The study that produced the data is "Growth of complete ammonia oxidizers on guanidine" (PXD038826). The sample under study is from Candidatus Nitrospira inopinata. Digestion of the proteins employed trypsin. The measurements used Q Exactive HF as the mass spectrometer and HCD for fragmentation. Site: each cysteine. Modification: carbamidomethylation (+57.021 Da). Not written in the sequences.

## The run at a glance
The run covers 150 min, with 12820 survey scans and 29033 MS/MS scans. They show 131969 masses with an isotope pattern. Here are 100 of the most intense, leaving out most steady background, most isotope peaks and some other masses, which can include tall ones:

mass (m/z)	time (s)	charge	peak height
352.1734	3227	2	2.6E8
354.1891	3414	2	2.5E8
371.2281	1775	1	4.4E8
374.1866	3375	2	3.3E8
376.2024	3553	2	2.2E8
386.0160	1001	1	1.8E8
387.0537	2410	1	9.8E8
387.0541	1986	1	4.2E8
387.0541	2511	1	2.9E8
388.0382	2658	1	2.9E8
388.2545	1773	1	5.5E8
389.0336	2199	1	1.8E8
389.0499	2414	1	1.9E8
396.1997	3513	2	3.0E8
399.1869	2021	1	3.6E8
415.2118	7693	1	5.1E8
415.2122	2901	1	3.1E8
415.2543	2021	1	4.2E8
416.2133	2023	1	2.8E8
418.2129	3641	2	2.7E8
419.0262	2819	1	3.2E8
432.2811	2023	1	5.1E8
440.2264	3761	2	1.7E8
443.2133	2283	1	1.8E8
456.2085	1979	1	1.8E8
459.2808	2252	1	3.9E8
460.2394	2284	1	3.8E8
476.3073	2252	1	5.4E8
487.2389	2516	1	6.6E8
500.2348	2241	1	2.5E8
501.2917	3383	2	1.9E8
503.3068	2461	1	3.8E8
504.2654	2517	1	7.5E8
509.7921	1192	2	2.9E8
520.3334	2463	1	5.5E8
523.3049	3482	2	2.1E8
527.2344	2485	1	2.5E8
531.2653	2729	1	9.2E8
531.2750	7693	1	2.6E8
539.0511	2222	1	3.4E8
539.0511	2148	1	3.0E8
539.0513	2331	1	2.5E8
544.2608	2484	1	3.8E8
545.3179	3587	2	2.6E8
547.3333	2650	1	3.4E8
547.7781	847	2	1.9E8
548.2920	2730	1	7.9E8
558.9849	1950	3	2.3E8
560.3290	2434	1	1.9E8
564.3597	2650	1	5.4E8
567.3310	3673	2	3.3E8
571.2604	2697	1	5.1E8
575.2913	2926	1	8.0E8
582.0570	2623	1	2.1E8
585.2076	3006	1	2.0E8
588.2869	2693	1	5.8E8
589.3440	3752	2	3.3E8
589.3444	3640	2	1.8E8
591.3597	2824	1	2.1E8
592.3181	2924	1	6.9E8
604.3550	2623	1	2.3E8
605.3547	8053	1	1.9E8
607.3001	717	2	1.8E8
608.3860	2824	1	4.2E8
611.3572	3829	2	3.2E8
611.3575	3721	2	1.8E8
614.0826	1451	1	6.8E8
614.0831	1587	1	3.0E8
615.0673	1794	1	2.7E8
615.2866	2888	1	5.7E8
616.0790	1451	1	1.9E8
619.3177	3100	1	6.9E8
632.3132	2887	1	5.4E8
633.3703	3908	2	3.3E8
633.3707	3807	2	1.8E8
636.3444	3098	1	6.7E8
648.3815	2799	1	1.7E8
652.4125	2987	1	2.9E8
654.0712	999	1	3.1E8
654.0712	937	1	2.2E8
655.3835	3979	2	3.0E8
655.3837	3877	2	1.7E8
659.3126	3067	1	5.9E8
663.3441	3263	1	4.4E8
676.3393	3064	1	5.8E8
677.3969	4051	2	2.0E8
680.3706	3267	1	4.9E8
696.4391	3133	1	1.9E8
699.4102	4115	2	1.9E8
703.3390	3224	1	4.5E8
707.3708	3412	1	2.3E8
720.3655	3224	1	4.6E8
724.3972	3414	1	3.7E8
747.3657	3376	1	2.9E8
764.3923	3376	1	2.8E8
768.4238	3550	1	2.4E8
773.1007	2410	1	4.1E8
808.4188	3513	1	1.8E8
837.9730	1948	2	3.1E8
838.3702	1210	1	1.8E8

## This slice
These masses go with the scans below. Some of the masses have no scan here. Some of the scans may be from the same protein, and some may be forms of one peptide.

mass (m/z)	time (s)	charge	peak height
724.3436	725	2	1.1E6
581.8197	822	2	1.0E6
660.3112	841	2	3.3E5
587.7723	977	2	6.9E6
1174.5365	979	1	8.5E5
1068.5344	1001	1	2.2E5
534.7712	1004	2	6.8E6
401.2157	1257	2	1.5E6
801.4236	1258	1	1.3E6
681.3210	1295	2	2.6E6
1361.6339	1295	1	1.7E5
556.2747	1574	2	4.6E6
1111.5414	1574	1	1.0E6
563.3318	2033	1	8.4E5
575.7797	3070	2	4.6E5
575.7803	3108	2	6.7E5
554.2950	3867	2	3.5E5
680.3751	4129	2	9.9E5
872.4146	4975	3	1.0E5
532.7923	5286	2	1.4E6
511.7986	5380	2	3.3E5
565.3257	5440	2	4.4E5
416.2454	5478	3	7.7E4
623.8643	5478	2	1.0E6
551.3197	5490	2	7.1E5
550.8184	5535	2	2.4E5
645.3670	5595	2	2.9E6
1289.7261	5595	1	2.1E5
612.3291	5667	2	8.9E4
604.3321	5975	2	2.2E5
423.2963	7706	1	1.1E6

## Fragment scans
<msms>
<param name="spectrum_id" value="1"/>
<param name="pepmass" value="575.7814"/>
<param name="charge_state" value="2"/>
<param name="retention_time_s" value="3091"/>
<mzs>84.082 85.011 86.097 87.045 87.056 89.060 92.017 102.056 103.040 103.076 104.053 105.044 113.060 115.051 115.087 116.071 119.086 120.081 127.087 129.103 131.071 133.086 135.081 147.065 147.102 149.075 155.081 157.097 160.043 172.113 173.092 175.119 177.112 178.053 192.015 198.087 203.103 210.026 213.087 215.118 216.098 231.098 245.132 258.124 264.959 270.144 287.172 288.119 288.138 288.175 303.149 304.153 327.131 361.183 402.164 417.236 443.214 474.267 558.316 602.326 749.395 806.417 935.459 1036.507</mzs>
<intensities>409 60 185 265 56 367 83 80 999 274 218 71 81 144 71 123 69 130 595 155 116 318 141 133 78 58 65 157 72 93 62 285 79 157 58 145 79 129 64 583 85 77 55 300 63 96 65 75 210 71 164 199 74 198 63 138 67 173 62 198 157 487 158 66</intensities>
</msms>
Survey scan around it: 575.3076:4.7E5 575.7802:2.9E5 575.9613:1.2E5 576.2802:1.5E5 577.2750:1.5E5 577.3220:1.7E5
First choice: [Carbamyl]-ATEGFQIADR
Match probability: 90%
Close rivals: none in contention
Protein: Proteasome subunit beta (prcB, A0A0S4KUX8, Candidatus Nitrospira)
Labelled peaks: {"86.097": "imm L/I", "87.056": "a1", "102.056": "imm E", "115.051": "b1", "120.081": "imm F", "175.119": "y1", "198.087": "b2-H2O", "216.098": "b2", "288.119": "int(TEG)", "327.131": "b3-H2O", "361.183": "y3", "402.164": "b4", "474.267": "y4", "602.326": "y5", "749.395": "y6", "806.417": "y7", "935.459": "y8", "1036.507": "y9"}

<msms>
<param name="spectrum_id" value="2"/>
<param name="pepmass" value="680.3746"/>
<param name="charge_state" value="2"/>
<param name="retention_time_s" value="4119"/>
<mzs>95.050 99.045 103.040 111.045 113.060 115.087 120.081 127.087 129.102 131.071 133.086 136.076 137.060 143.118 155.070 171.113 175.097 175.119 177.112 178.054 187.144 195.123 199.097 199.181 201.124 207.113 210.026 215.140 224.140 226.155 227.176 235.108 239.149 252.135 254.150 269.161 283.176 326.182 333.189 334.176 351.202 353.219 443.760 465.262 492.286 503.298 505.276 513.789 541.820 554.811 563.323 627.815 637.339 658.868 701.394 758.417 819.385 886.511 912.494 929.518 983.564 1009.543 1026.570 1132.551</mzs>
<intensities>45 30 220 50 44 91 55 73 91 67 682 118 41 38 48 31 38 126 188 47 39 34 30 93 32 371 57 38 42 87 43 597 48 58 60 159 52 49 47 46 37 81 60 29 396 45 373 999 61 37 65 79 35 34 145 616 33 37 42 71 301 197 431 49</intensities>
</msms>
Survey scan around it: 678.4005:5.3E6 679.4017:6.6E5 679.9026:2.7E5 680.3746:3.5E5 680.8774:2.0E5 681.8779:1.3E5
First choice: AYVPK[Carbamyl]GPTGIGTR
Match probability: 90%
Close rivals: none in contention
Protein: Probable cytosol aminopeptidase (pepA, A0A0S4KS88, Candidatus Nitrospira)
Labelled peaks: {"136.076": "imm Y", "143.118": "int(GI-CO)", "171.113": "int(GI)", "175.119": "y1", "207.113": "a2", "235.108": "b2", "269.161": "int(PK[Carbamyl])", "326.182": "int(PK[Carbamyl]G)", "333.189": "y3", "334.176": "b3", "351.202": "y7++", "465.262": "y9++", "503.298": "y5", "505.276": "b10-H2O++", "513.789": "y10++", "554.811": "y11-NH3++", "563.323": "y11++", "701.394": "y7", "758.417": "y8", "912.494": "y9-NH3", "929.518": "y9", "1009.543": "b10-H2O", "1026.570": "y10"}

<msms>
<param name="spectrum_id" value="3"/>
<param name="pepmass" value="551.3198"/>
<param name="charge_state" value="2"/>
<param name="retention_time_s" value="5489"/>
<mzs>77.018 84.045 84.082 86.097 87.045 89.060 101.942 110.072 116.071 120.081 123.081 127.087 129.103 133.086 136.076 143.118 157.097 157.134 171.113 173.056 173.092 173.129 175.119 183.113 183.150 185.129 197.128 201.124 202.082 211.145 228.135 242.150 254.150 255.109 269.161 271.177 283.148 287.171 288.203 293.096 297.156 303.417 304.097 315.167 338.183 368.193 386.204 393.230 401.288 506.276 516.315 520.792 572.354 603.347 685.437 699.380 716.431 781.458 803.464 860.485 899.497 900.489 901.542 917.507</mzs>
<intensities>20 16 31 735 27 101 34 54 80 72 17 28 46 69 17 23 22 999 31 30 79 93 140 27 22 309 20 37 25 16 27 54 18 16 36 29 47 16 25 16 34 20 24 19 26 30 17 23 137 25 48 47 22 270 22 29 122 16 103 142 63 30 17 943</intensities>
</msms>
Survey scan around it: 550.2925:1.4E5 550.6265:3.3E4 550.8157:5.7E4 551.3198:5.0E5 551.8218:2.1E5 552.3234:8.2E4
First choice: ALGGSISDLLR
Match probability: 99%
Close rivals: none in contention
Protein: Probable cytosol aminopeptidase (pepA, A0A0S4KS88, Candidatus Nitrospira)
Labelled peaks: {"86.097": "imm L/I", "143.118": "int(LG-CO)", "157.134": "a2", "171.113": "int(LG)", "173.129": "int(SI-CO)", "175.119": "y1", "183.113": "int(SI-H2O)", "185.129": "b2", "201.124": "int(SI)", "202.082": "int(GGS)", "228.135": "int(LGG)", "242.150": "b3", "271.177": "y2-NH3", "288.203": "y2", "315.167": "int(LGGS)", "368.193": "b5-H2O", "386.204": "b5", "393.230": "y7-H2O++", "401.288": "y3", "516.315": "y4", "603.347": "y5", "716.431": "y6", "803.464": "y7", "860.485": "y8", "899.497": "y9-H2O", "900.489": "y9-NH3", "917.507": "y9"}

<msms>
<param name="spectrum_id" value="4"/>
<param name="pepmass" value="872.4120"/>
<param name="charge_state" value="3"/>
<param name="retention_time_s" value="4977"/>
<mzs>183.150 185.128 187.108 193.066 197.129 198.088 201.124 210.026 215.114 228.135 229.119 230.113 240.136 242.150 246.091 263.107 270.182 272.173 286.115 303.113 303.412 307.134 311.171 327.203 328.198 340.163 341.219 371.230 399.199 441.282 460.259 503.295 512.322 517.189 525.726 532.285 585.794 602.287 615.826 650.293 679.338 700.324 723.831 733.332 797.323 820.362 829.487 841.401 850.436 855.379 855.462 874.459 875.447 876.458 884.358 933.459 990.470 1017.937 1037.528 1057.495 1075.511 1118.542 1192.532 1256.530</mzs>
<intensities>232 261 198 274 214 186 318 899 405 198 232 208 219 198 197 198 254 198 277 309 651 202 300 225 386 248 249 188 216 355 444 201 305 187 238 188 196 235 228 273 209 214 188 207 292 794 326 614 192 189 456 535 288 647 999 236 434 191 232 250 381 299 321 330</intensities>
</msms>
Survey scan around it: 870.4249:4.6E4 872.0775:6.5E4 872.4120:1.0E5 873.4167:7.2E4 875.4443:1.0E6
First choice: AAGGTPIEYNTIAVSDGISM[Oxidation]GTEGMR picked at isotope +1
Match probability: 60%
Close rivals: none in contention
Protein: Dihydroxy-acid dehydratase (ilvD, A0A0S4KWP5, Candidatus Nitrospira), if the peptide is right
Labelled peaks: {"340.163": "b5-H2O", "650.293": "y6", "679.338": "b8-H2O", "733.332": "y7-CH4SO", "797.323": "y7", "820.362": "y8-CH4SO", "884.358": "y8", "990.470": "y10-CH4SO", "1057.495": "b11-H2O", "1075.511": "b11", "1192.532": "y12-CH4SO", "1256.530": "y12"}

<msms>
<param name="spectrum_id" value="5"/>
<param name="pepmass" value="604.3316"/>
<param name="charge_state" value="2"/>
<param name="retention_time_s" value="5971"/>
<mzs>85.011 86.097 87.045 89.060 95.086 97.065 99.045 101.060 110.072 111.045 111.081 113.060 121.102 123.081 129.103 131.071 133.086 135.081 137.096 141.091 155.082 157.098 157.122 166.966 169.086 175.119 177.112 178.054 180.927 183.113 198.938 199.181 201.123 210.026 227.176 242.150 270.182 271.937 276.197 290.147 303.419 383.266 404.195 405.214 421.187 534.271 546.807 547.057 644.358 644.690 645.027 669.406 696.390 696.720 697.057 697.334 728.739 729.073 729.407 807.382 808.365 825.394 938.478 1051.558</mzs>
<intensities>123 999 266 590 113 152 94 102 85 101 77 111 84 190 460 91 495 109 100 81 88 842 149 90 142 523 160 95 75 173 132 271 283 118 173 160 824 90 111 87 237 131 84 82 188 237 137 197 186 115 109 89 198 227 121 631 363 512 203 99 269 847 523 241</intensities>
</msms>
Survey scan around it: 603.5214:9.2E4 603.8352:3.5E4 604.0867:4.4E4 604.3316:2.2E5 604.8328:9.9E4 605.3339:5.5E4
First choice: [Carbamyl]-LLIQYLMDR
Match probability: 90%
Close rivals: none in contention
Protein: Probable cytosol aminopeptidase (pepA, A0A0S4KS88, Candidatus Nitrospira)
Labelled peaks: {"86.097": "imm L/I", "129.103": "a1", "157.098": "b1", "175.119": "y1", "199.181": "int(LI-CO)", "227.176": "int(LI)", "242.150": "int(IQ)", "270.182": "b2", "290.147": "y2", "383.266": "b3", "404.195": "y6-H2O++", "405.214": "int(IQY)", "421.187": "y3", "534.271": "y4", "697.334": "y5", "807.382": "y6-H2O", "808.365": "y6-NH3", "825.394": "y6", "938.478": "y7", "1051.558": "y8"}

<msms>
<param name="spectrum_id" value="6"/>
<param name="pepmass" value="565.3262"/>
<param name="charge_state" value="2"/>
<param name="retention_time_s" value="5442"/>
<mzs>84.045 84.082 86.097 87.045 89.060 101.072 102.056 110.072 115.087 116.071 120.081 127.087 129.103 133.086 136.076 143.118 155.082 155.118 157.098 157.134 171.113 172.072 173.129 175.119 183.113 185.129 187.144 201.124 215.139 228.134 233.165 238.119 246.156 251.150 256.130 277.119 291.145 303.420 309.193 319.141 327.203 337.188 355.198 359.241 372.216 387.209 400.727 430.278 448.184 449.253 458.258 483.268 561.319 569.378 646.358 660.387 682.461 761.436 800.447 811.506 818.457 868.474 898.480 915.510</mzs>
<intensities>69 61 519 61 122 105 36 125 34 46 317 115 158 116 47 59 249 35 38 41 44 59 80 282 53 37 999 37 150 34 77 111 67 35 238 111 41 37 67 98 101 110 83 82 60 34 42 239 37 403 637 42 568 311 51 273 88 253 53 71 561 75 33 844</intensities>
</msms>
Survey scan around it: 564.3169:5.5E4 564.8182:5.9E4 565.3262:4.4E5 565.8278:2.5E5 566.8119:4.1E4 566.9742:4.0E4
First choice: TIPGTVMALAR
Match probability: 99%
Close rivals: none in contention
Protein: Dihydroxy-acid dehydratase (ilvD, A0A0S4KWP5, Candidatus Nitrospira)
Labelled peaks: {"86.097": "imm L/I", "127.087": "int(PG-CO)", "155.082": "int(PG)", "157.134": "int(AL-CO)", "173.129": "int(TV-CO)", "175.119": "y1", "183.113": "int(TV-H2O)", "185.129": "int(AL)", "187.144": "a2", "201.124": "int(TV)", "215.139": "b2", "238.119": "int(PGT-H2O)", "246.156": "y2", "256.130": "int(PGT)", "355.198": "int(PGTV)", "359.241": "y3", "372.216": "y7-H2O++", "387.209": "int(MALA)", "400.727": "y8-H2O++", "430.278": "y4", "449.253": "y9-H2O++", "458.258": "y9++", "561.319": "y5", "660.387": "y6", "761.436": "y7", "800.447": "y8-H2O", "818.457": "y8", "898.480": "y9-NH3", "915.510": "y9"}

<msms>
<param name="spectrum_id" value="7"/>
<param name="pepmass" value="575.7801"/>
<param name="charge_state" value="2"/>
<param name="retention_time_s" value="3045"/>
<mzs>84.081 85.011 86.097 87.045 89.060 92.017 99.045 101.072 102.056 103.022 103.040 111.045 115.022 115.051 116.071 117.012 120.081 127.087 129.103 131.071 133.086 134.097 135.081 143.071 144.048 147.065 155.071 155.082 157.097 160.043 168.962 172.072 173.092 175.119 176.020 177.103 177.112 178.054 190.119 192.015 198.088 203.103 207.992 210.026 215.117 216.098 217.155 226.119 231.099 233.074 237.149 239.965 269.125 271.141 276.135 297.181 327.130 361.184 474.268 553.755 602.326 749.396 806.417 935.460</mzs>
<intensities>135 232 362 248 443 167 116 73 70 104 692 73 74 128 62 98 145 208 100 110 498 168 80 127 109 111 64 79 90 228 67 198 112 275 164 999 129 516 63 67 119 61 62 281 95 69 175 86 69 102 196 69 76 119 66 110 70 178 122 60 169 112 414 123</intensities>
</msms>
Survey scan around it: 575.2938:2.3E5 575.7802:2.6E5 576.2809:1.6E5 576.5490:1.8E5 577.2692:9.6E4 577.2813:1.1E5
Same precursor as scan 1. Recurring here: scan 1's b2, y1, y3, y4, y5, y6, y7 and y8.
First choice: [Carbamyl]-ATEGFQIADR
Match probability: 85%
Close rivals: none in contention
Protein: Proteasome subunit beta (prcB, A0A0S4KUX8, Candidatus Nitrospira)
Labelled peaks: {"86.097": "imm L/I", "101.072": "imm Q", "102.056": "imm E", "115.051": "b1", "120.081": "imm F", "175.119": "y1", "198.088": "b2-H2O", "216.098": "b2", "327.130": "b3-H2O", "361.184": "y3", "474.268": "y4", "602.326": "y5", "749.396": "y6", "806.417": "y7", "935.460": "y8"}

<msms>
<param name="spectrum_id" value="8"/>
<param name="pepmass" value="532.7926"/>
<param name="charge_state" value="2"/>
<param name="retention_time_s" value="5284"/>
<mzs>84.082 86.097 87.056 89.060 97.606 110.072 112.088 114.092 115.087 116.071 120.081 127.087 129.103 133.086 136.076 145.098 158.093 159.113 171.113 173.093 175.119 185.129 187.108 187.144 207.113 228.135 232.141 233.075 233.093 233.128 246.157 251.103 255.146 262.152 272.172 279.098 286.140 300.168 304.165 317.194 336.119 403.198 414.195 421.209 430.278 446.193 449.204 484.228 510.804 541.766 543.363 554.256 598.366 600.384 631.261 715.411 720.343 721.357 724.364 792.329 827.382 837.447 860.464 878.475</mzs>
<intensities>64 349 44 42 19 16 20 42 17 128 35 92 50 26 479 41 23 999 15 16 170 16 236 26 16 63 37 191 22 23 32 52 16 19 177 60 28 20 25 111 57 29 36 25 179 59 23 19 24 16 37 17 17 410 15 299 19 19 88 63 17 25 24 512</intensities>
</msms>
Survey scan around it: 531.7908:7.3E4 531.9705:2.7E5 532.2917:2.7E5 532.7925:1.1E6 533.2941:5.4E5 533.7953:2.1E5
First choice: SVYDGLIAAR
Match probability: 99%
Close rivals: none in contention
Protein: Proteasome subunit beta (prcB, A0A0S4KUX8, Candidatus Nitrospira)
Labelled peaks: {"86.097": "imm L/I", "112.088": "imm R-NH3", "136.076": "imm Y", "158.093": "y1-NH3", "159.113": "a2", "171.113": "int(GL)", "175.119": "y1", "185.129": "int(IA)", "187.108": "b2", "246.157": "y2", "251.103": "int(YD-CO)", "279.098": "int(YD)", "286.140": "int(DGL)", "300.168": "y3-NH3", "317.194": "y3", "336.119": "int(YDG)", "430.278": "y4", "449.204": "int(YDGL)", "543.363": "y5", "600.384": "y6", "715.411": "y7", "860.464": "y8-H2O", "878.475": "y8"}

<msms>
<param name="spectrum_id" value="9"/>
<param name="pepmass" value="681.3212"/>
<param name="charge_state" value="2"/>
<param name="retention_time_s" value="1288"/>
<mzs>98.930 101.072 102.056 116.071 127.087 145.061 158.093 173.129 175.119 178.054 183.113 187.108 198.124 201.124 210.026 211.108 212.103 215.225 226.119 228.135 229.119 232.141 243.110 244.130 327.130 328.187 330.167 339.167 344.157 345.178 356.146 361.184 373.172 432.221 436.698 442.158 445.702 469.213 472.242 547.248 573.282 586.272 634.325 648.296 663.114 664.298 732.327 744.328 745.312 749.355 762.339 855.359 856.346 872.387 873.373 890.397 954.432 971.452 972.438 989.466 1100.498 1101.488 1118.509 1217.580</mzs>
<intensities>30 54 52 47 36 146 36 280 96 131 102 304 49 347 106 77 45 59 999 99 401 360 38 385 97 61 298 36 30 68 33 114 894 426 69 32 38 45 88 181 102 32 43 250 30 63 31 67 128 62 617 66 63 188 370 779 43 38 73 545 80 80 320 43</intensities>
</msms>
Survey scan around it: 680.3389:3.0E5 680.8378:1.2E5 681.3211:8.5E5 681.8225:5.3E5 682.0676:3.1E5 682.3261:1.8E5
First choice: [Carbamyl]-TVEVQNTDAEGR
Match probability: 90%
Close rivals: none in contention
Protein: Probable cytosol aminopeptidase (pepA, A0A0S4KS88, Candidatus Nitrospira)
Labelled peaks: {"101.072": "imm Q", "102.056": "imm E", "145.061": "b1", "158.093": "y1-NH3", "175.119": "y1", "201.124": "int(VE-CO)", "211.108": "int(VE-H2O)", "226.119": "b2-H2O", "228.135": "int(VQ)", "229.119": "int(VE)", "232.141": "y2", "243.110": "int(QN)", "244.130": "b2", "328.187": "int(VEV)", "344.157": "y3-NH3", "345.178": "a3", "361.184": "y3", "373.172": "b3", "432.221": "y4", "436.698": "y8-H2O++", "445.702": "y8++", "472.242": "b4", "547.248": "y5", "648.296": "y6", "744.328": "y7-H2O", "745.312": "y7-NH3", "762.339": "y7", "872.387": "y8-H2O", "873.373": "y8-NH3", "890.397": "y8", "971.452": "y9-H2O", "972.438": "y9-NH3", "989.466": "y9", "1100.498": "y10-H2O", "1101.488": "y10-NH3", "1118.509": "y10", "1217.580": "y11"}

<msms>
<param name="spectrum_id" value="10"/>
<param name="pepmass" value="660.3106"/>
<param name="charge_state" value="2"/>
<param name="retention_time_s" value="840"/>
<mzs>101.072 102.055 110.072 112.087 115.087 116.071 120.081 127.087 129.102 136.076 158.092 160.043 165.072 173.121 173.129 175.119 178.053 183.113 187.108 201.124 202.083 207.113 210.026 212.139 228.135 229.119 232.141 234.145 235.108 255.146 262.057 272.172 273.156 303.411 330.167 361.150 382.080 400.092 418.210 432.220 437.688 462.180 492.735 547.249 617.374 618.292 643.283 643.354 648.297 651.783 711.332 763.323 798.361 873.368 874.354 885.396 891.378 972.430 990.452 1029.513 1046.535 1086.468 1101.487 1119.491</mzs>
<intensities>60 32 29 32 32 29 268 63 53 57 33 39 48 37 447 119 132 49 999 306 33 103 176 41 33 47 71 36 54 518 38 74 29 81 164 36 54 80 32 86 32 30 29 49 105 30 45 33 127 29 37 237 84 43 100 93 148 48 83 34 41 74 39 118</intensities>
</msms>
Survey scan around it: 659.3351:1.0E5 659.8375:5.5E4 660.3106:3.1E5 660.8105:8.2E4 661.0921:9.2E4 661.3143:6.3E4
Against scan 9, the neutral mass is about 42.02 Da lighter. Recurring here: that scan's y1, y2, y4, y5 and y6.
First choice: TVEVQN[Deamidated]TDAEGR
Match probability: 99%
Close rivals: none in contention
Protein: Probable cytosol aminopeptidase (pepA, A0A0S4KS88, Candidatus Nitrospira)
Labelled peaks: {"101.072": "imm Q", "102.055": "imm E", "112.087": "imm R-NH3", "158.092": "y1-NH3", "173.129": "a2", "175.119": "y1", "183.113": "b2-H2O", "201.124": "b2", "232.141": "y2", "330.167": "b3", "432.220": "y4", "547.249": "y5", "648.297": "y6", "763.323": "y7", "873.368": "y8-H2O", "874.354": "y8-NH3", "891.378": "y8", "990.452": "y9", "1101.487": "y10-H2O", "1119.491": "y10"}

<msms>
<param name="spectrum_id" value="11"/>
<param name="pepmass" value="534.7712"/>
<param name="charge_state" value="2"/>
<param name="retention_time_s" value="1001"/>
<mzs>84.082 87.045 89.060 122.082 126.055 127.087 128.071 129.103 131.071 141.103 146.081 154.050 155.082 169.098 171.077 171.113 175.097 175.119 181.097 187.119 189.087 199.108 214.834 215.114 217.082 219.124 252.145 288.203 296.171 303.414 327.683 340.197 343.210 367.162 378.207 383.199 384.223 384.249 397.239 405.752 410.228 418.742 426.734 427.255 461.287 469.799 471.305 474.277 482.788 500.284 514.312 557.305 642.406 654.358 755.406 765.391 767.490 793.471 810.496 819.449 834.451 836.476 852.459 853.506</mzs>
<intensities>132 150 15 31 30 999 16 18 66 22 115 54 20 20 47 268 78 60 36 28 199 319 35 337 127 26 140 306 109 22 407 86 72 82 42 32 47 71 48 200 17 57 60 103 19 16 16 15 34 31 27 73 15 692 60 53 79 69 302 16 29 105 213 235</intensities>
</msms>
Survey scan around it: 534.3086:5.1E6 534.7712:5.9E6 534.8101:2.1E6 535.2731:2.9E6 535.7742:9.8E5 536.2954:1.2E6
First choice: SEPTPGPDIR
Match probability: 99%
Close rivals: none in contention
Protein: Probable cytosol aminopeptidase (pepA, A0A0S4KS88, Candidatus Nitrospira)
Labelled peaks: {"175.119": "y1", "189.087": "a2", "217.082": "b2", "288.203": "y2", "327.683": "y6++", "367.162": "int(PGPD)", "378.207": "y7++", "426.734": "y8++", "500.284": "y4", "557.305": "y5", "654.358": "y6", "755.406": "y7", "834.451": "y8-H2O", "852.459": "y8"}

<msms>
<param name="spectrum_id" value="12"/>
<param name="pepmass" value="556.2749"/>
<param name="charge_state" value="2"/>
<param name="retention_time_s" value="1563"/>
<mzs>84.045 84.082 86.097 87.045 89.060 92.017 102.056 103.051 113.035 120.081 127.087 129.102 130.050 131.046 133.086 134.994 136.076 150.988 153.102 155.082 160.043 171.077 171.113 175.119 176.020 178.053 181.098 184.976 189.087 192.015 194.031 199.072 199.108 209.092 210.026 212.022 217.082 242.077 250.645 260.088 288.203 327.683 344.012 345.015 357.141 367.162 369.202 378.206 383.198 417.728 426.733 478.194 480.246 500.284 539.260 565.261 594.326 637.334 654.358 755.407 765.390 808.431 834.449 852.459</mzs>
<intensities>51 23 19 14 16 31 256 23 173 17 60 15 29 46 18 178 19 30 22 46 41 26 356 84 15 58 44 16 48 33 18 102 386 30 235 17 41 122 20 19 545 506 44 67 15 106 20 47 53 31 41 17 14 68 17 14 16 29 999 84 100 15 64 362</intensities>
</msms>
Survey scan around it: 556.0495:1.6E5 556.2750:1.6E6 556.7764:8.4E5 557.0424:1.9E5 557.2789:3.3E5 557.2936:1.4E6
Relative to scan 11, the neutral mass is about 43.01 Da heavier. Recurring here: scan 11's y2, y4, y6, y6++, y7, y7++, y8 and y8++. Moved by the same mass: that scan's b2 to 260.088.
First choice: [Carbamyl]-SEPTPGPDIR
Match probability: 90%
Close rivals: none in contention
Protein: Probable cytosol aminopeptidase (pepA, A0A0S4KS88, Candidatus Nitrospira)
Labelled peaks: {"84.045": "imm E-H2O", "86.097": "imm L/I", "102.056": "imm E", "103.051": "a1", "127.087": "int(PG-CO)", "131.046": "b1", "155.082": "int(PG)", "171.113": "int(PT-CO)", "175.119": "y1", "181.098": "int(PT-H2O)", "199.108": "int(PT)", "242.077": "b2-H2O", "260.088": "b2", "288.203": "y2", "327.683": "y6++", "357.141": "b3", "367.162": "int(PGPD)", "369.202": "y7-H2O++", "378.206": "y7++", "417.728": "y8-H2O++", "426.733": "y8++", "480.246": "int(PGPDI)", "500.284": "y4", "565.261": "int(PTPGPD)", "637.334": "y6-NH3", "654.358": "y6", "755.407": "y7", "834.449": "y8-H2O", "852.459": "y8"}

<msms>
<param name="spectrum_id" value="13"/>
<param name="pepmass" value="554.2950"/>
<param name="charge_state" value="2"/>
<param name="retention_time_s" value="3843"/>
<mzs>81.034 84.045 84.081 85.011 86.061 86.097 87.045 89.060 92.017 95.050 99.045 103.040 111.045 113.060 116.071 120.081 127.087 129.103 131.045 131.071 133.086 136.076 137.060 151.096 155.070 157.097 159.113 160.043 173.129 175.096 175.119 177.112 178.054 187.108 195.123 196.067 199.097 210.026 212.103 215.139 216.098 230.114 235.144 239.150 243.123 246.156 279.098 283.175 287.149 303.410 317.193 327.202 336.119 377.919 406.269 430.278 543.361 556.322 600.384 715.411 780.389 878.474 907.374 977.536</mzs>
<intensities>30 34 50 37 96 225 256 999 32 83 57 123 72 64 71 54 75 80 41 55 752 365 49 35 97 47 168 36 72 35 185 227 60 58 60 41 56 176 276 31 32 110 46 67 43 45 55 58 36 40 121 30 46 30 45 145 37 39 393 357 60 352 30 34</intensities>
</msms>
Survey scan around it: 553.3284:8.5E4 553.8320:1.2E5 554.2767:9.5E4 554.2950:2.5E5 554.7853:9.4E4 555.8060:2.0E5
Against scan 8, this peptide measures about 43.00 Da heavier. Recurring here: that scan's y1, y2, y3, y4, y5, y6, y7 and y8. Shifted by that mass: that scan's b2 to 230.114.
First choice: [Carbamyl]-SVYDGLIAAR
Match probability: 90%
Close rivals: none in contention
Protein: Proteasome subunit beta (prcB, A0A0S4KUX8, Candidatus Nitrospira)
Labelled peaks: {"86.097": "imm L/I", "131.045": "b1", "136.076": "imm Y", "175.119": "y1", "212.103": "b2-H2O", "230.114": "b2", "246.156": "y2", "317.193": "y3", "336.119": "int(YDG)", "430.278": "y4", "543.361": "y5", "600.384": "y6", "715.411": "y7", "878.474": "y8", "977.536": "y9"}

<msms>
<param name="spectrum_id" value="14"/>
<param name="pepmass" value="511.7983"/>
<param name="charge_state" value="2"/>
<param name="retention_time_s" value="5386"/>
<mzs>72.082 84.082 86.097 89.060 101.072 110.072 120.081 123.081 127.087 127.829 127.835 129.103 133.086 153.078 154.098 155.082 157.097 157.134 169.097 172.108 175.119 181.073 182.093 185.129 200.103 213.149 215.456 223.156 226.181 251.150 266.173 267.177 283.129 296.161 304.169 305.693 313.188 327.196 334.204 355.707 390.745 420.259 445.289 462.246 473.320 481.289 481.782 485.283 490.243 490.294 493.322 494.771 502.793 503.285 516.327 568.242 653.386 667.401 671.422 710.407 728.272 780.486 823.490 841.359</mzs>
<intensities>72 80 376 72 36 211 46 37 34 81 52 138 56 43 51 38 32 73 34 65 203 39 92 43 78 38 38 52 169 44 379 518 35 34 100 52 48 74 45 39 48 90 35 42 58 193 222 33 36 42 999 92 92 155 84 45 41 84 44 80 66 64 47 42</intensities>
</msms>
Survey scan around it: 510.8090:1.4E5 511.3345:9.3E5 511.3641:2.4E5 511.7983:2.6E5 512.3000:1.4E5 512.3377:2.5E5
First choice: QALGHAVK[Carbamyl]R
Match probability: 90%
Close rivals: none in contention
Protein: Probable cytosol aminopeptidase (pepA, A0A0S4KS88, Candidatus Nitrospira)
Labelled peaks: {"72.082": "imm V", "86.097": "imm L/I", "101.072": "a1", "110.072": "imm H", "172.108": "a2", "175.119": "y1", "182.093": "b2-H2O", "200.103": "b2", "296.161": "b3-NH3", "313.188": "b3", "327.196": "y5++", "355.707": "y6++", "445.289": "y3", "490.243": "b5-NH3", "502.793": "precursor-H2O++", "503.285": "precursor-NH3++", "516.327": "y4", "653.386": "y5", "710.407": "y6", "823.490": "y7"}

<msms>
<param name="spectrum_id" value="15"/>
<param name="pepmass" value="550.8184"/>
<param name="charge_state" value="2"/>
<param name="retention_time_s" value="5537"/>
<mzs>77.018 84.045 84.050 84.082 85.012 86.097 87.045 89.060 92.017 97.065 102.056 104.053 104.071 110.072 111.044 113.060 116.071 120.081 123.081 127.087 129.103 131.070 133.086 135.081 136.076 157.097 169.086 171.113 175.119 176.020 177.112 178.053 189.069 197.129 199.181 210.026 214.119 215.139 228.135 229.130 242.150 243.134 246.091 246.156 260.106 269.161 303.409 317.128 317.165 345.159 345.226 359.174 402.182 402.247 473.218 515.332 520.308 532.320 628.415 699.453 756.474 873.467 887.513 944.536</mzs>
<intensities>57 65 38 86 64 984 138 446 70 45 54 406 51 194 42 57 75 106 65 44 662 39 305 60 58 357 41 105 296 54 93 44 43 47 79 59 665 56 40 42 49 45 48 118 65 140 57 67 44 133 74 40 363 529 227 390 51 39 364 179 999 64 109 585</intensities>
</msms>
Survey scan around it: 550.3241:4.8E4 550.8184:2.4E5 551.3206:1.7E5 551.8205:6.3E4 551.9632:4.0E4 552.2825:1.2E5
First choice: [Carbamyl]-LGMGALLGVAR
Match probability: 90%
Close rivals: none in contention
Protein: Probable cytosol aminopeptidase (pepA, A0A0S4KS88, Candidatus Nitrospira)
Labelled peaks: {"86.097": "imm L/I", "104.053": "imm M", "129.103": "a1", "157.097": "b1", "171.113": "int(LG)", "175.119": "y1", "189.069": "int(GM)", "214.119": "b2", "228.135": "int(GVA)", "229.130": "y2-NH3", "242.150": "int(GAL)", "246.091": "int(GMG)", "246.156": "y2", "260.106": "int(MGA)", "317.128": "int(GMGA)", "317.165": "a3", "345.159": "b3", "345.226": "y3", "402.182": "b4", "402.247": "y4", "473.218": "b5", "515.332": "y5", "628.415": "y6", "699.453": "y7", "756.474": "y8", "887.513": "y9", "944.536": "y10"}

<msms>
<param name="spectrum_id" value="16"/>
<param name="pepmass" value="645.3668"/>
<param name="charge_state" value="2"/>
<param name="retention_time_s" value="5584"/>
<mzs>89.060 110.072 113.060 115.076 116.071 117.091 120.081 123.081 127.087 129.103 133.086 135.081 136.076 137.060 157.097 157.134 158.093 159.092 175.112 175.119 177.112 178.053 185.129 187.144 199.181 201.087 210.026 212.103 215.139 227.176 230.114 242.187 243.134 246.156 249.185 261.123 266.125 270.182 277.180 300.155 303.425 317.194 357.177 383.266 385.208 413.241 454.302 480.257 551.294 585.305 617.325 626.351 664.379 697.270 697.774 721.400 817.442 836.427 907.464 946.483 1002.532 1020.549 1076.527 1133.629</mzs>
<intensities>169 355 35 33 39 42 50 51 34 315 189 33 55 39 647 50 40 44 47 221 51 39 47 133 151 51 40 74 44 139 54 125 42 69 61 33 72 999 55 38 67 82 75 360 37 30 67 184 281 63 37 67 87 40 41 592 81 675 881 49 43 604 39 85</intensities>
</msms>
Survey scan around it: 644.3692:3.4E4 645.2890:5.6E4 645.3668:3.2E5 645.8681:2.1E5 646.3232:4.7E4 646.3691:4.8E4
First choice: [Carbamyl]-LILADGLAYAAR
Match probability: 90%
Close rivals: none in contention
Protein: Probable cytosol aminopeptidase (pepA, A0A0S4KS88, Candidatus Nitrospira)
Labelled peaks: {"129.103": "a1", "136.076": "imm Y", "157.097": "b1", "157.134": "int(LA-CO)", "158.093": "y1-NH3", "175.119": "y1", "185.129": "int(LA)", "199.181": "int(IL-CO)", "227.176": "int(IL)", "242.187": "a2", "246.156": "y2", "270.182": "b2", "300.155": "int(LAD)", "317.194": "y3", "357.177": "int(LADG)", "383.266": "b3", "413.241": "int(ILAD)", "454.302": "b4", "480.257": "y4", "551.294": "y5", "626.351": "b6", "664.379": "y6", "721.400": "y7", "836.427": "y8", "907.464": "y9", "1002.532": "y10-H2O", "1020.549": "y10", "1133.629": "y11"}

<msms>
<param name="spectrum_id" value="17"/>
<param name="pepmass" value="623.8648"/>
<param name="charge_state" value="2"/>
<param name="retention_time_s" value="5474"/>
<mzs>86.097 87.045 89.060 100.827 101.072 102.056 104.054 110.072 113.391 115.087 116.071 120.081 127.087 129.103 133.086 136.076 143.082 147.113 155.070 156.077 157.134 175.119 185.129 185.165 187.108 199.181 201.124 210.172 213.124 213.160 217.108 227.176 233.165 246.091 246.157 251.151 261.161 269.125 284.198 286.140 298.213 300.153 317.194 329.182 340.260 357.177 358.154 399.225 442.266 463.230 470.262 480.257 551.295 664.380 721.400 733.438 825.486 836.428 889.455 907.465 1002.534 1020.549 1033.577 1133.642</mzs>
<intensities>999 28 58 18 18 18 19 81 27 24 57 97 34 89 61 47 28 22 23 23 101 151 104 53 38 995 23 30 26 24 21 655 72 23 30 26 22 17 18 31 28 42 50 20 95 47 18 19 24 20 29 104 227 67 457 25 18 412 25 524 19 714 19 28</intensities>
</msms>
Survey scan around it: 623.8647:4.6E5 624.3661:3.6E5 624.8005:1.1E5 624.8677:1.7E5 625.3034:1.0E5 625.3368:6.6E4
Relative to scan 16, the neutral mass is about 43.00 Da lighter. Shared peaks include that scan's y4, y5, y6, y7, y8, y9, y10 and y11. Moved by the same mass: scan 16's b2 to 227.176, b3 to 340.260.
First choice: LILADGLAYAAR
Match probability: 99%
Close rivals: none in contention
Protein: Probable cytosol aminopeptidase (pepA, A0A0S4KS88, Candidatus Nitrospira)
Labelled peaks: {"86.097": "imm L/I", "115.087": "int(AA-CO)", "136.076": "imm Y", "143.082": "int(AA)", "157.134": "int(LA-CO)", "175.119": "y1", "185.129": "int(LA)", "199.181": "a2", "227.176": "b2", "246.157": "y2", "286.140": "int(DGL)", "298.213": "int(ILA)", "300.153": "int(LAD)", "317.194": "y3", "340.260": "b3", "357.177": "int(LADG)", "463.230": "y4-NH3", "480.257": "y4", "551.295": "y5", "664.380": "y6", "721.400": "y7", "836.428": "y8", "889.455": "y9-H2O", "907.465": "y9", "1002.534": "y10-H2O", "1020.549": "y10", "1133.642": "y11"}

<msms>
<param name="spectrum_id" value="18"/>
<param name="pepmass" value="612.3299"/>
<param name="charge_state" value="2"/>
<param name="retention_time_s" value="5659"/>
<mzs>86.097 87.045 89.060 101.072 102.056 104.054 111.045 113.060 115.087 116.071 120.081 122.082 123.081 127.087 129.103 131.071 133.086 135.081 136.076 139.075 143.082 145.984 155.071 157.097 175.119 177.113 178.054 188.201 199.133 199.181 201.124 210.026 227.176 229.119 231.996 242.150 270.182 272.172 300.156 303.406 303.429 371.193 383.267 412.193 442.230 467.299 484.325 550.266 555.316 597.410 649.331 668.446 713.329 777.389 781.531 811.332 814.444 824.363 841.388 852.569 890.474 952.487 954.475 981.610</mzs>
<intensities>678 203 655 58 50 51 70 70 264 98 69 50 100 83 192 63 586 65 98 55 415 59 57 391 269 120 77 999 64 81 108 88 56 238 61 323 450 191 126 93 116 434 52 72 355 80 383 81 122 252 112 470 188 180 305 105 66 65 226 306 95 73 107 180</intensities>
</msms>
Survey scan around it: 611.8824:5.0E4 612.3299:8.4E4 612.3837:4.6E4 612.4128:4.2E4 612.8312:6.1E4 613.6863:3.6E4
Relative to scan 5, this peptide measures about 16.00 Da heavier. Recurring here: scan 5's b1, b2, b3 and y1. Shifted by that mass: scan 5's y4 to 550.266, y5 to 713.329, y6 to 841.388, y7 to 954.475.
First choice: [Carbamyl]-LLIQYLM[Oxidation]DR
Match probability: 90%
Close rivals: none in contention
Protein: Probable cytosol aminopeptidase (pepA, A0A0S4KS88, Candidatus Nitrospira)
Labelled peaks: {"86.097": "imm L/I", "101.072": "imm Q", "104.054": "imm M", "129.103": "a1", "136.076": "imm Y", "157.097": "b1", "175.119": "y1", "270.182": "b2", "383.267": "b3", "412.193": "y6-H2O++", "550.266": "y4", "649.331": "y5-CH4SO", "713.329": "y5", "777.389": "y6-CH4SO", "824.363": "y6-NH3", "841.388": "y6", "890.474": "y7-CH4SO", "954.475": "y7"}

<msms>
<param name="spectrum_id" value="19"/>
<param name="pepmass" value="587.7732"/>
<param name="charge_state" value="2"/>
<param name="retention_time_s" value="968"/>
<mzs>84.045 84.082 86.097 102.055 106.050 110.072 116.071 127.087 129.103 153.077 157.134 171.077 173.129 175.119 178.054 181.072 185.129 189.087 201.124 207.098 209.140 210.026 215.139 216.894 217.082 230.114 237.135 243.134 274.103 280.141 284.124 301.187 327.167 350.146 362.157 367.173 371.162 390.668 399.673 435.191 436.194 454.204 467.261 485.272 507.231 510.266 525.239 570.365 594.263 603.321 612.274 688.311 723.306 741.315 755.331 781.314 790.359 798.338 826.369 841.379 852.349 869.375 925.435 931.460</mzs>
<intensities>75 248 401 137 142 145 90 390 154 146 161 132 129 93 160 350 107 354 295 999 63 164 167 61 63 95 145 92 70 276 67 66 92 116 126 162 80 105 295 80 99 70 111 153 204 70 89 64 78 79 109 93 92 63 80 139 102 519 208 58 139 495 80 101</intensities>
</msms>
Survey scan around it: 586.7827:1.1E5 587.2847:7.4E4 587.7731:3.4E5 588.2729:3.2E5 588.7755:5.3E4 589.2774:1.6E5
First choice: [Carbamyl]-HVSSASEGAVTS
Match probability: 90%
Close rivals: none in contention
Protein: Dihydroxy-acid dehydratase (ilvD, A0A0S4KWP5, Candidatus Nitrospira)
Labelled peaks: {"84.045": "imm E-H2O", "102.055": "imm E", "106.050": "y1", "110.072": "imm H", "153.077": "a1", "173.129": "int(VT-CO)", "181.072": "b1", "189.087": "y2-H2O", "201.124": "int(VT)", "207.098": "y2", "217.082": "int(SE)", "274.103": "int(SEG)", "280.141": "b2", "362.157": "b7-H2O++", "367.173": "b3", "371.162": "b7++", "390.668": "b8-H2O++", "399.673": "b8++", "435.191": "b9++", "436.194": "b4-H2O", "454.204": "b4", "507.231": "b5-H2O", "525.239": "b5", "594.263": "b6-H2O", "612.274": "b6", "723.306": "b7-H2O", "741.315": "b7", "790.359": "y9-H2O", "798.338": "b8", "841.379": "a9", "869.375": "b9"}

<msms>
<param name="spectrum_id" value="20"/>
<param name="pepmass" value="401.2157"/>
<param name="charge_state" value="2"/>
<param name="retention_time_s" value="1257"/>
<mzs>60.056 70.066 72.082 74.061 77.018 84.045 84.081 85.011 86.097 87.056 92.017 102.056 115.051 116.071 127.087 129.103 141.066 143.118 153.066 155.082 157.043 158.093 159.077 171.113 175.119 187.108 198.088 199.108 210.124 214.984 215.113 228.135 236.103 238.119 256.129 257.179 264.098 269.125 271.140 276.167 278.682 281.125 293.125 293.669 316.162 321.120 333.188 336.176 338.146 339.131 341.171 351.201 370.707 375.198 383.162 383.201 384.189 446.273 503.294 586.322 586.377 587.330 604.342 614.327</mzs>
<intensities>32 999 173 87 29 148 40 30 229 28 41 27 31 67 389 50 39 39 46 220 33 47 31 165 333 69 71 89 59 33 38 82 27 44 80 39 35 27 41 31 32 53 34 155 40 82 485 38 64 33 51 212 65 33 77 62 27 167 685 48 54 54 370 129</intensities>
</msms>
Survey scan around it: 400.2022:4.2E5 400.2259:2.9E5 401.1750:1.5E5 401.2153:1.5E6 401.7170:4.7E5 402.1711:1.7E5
Relative to scan 2, this peptide measures about 558.32 Da lighter. Recurring here: scan 2's y1, y3, y5 and y7++.
First choice: [Carbamyl]-GPTGIGTR
Match probability: 85%
Close rivals: none in contention
Protein: Probable cytosol aminopeptidase (pepA, A0A0S4KS88, Candidatus Nitrospira)
Labelled peaks: {"70.066": "imm P", "74.061": "imm T", "86.097": "imm L/I", "141.066": "int(TG-H2O)", "143.118": "int(GI-CO)", "158.093": "y1-NH3", "159.077": "int(TG)", "171.113": "int(GI)", "175.119": "y1", "198.088": "b2", "199.108": "int(PT)", "228.135": "int(GIG)", "238.119": "int(PTG-H2O)", "256.129": "int(PTG)", "271.140": "a3", "276.167": "y2", "281.125": "b3-H2O", "293.669": "y6-H2O++", "316.162": "y3-NH3", "333.188": "y3", "338.146": "b4-H2O", "351.201": "y7++", "446.273": "y4", "503.294": "y5", "604.342": "y6"}

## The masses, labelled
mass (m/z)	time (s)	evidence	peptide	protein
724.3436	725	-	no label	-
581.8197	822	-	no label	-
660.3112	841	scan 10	TVEVQN[Deamidated]TDAEGR	pepA
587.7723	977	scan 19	[Carbamyl]-HVSSASEGAVTS	ilvD
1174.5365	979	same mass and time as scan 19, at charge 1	[Carbamyl]-HVSSASEGAVTS	ilvD
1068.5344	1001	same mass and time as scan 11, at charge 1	SEPTPGPDIR	pepA
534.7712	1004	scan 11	SEPTPGPDIR	pepA
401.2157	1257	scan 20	[Carbamyl]-GPTGIGTR	pepA
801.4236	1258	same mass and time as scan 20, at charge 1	[Carbamyl]-GPTGIGTR	pepA
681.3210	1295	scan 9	[Carbamyl]-TVEVQNTDAEGR	pepA
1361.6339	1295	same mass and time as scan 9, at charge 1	[Carbamyl]-TVEVQNTDAEGR	pepA
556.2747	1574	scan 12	[Carbamyl]-SEPTPGPDIR	pepA
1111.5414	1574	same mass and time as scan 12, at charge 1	[Carbamyl]-SEPTPGPDIR	pepA
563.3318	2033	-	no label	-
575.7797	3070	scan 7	[Carbamyl]-ATEGFQIADR	prcB
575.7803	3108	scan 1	[Carbamyl]-ATEGFQIADR	prcB
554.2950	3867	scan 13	[Carbamyl]-SVYDGLIAAR	prcB
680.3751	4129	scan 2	AYVPK[Carbamyl]GPTGIGTR	pepA
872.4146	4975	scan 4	AAGGTPIEYNTIAVSDGISM[Oxidation]GTEGMR picked at isotope +1 (uncertain)	ilvD, if the peptide is right
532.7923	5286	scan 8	SVYDGLIAAR	prcB
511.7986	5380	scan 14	QALGHAVK[Carbamyl]R	pepA
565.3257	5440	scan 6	TIPGTVMALAR	ilvD
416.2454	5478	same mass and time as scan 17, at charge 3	LILADGLAYAAR	pepA
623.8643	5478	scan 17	LILADGLAYAAR	pepA
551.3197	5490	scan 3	ALGGSISDLLR	pepA
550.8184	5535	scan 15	[Carbamyl]-LGMGALLGVAR	pepA
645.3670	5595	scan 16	[Carbamyl]-LILADGLAYAAR	pepA
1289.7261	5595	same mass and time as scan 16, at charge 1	[Carbamyl]-LILADGLAYAAR	pepA
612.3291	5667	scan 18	[Carbamyl]-LLIQYLM[Oxidation]DR	pepA
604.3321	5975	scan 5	[Carbamyl]-LLIQYLMDR	pepA
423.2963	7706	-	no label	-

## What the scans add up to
- Scans 1, 7, 8 and 13: 2 peptides of Proteasome subunit beta (prcB, A0A0S4KUX8, Candidatus Nitrospira). These scans cover residues 78-87 and 265-274 of its 279 residues.
- Scans 2, 3, 5, 9, 10, 11, 12, 14, 15, 16, 17, 18 and 20: 9 peptides of Probable cytosol aminopeptidase (pepA, A0A0S4KS88, Candidatus Nitrospira). These scans cover residues 42-52, 95-103, 149-158, 232-242, 346-369 and 480-501 of its 503 residues.
- Scans 6 and 19: 2 peptides of Dihydroxy-acid dehydratase (ilvD, A0A0S4KWP5, Candidatus Nitrospira). These scans cover residues 128-138 and 546-557 of its 557 residues. Scan 4 may belong here too.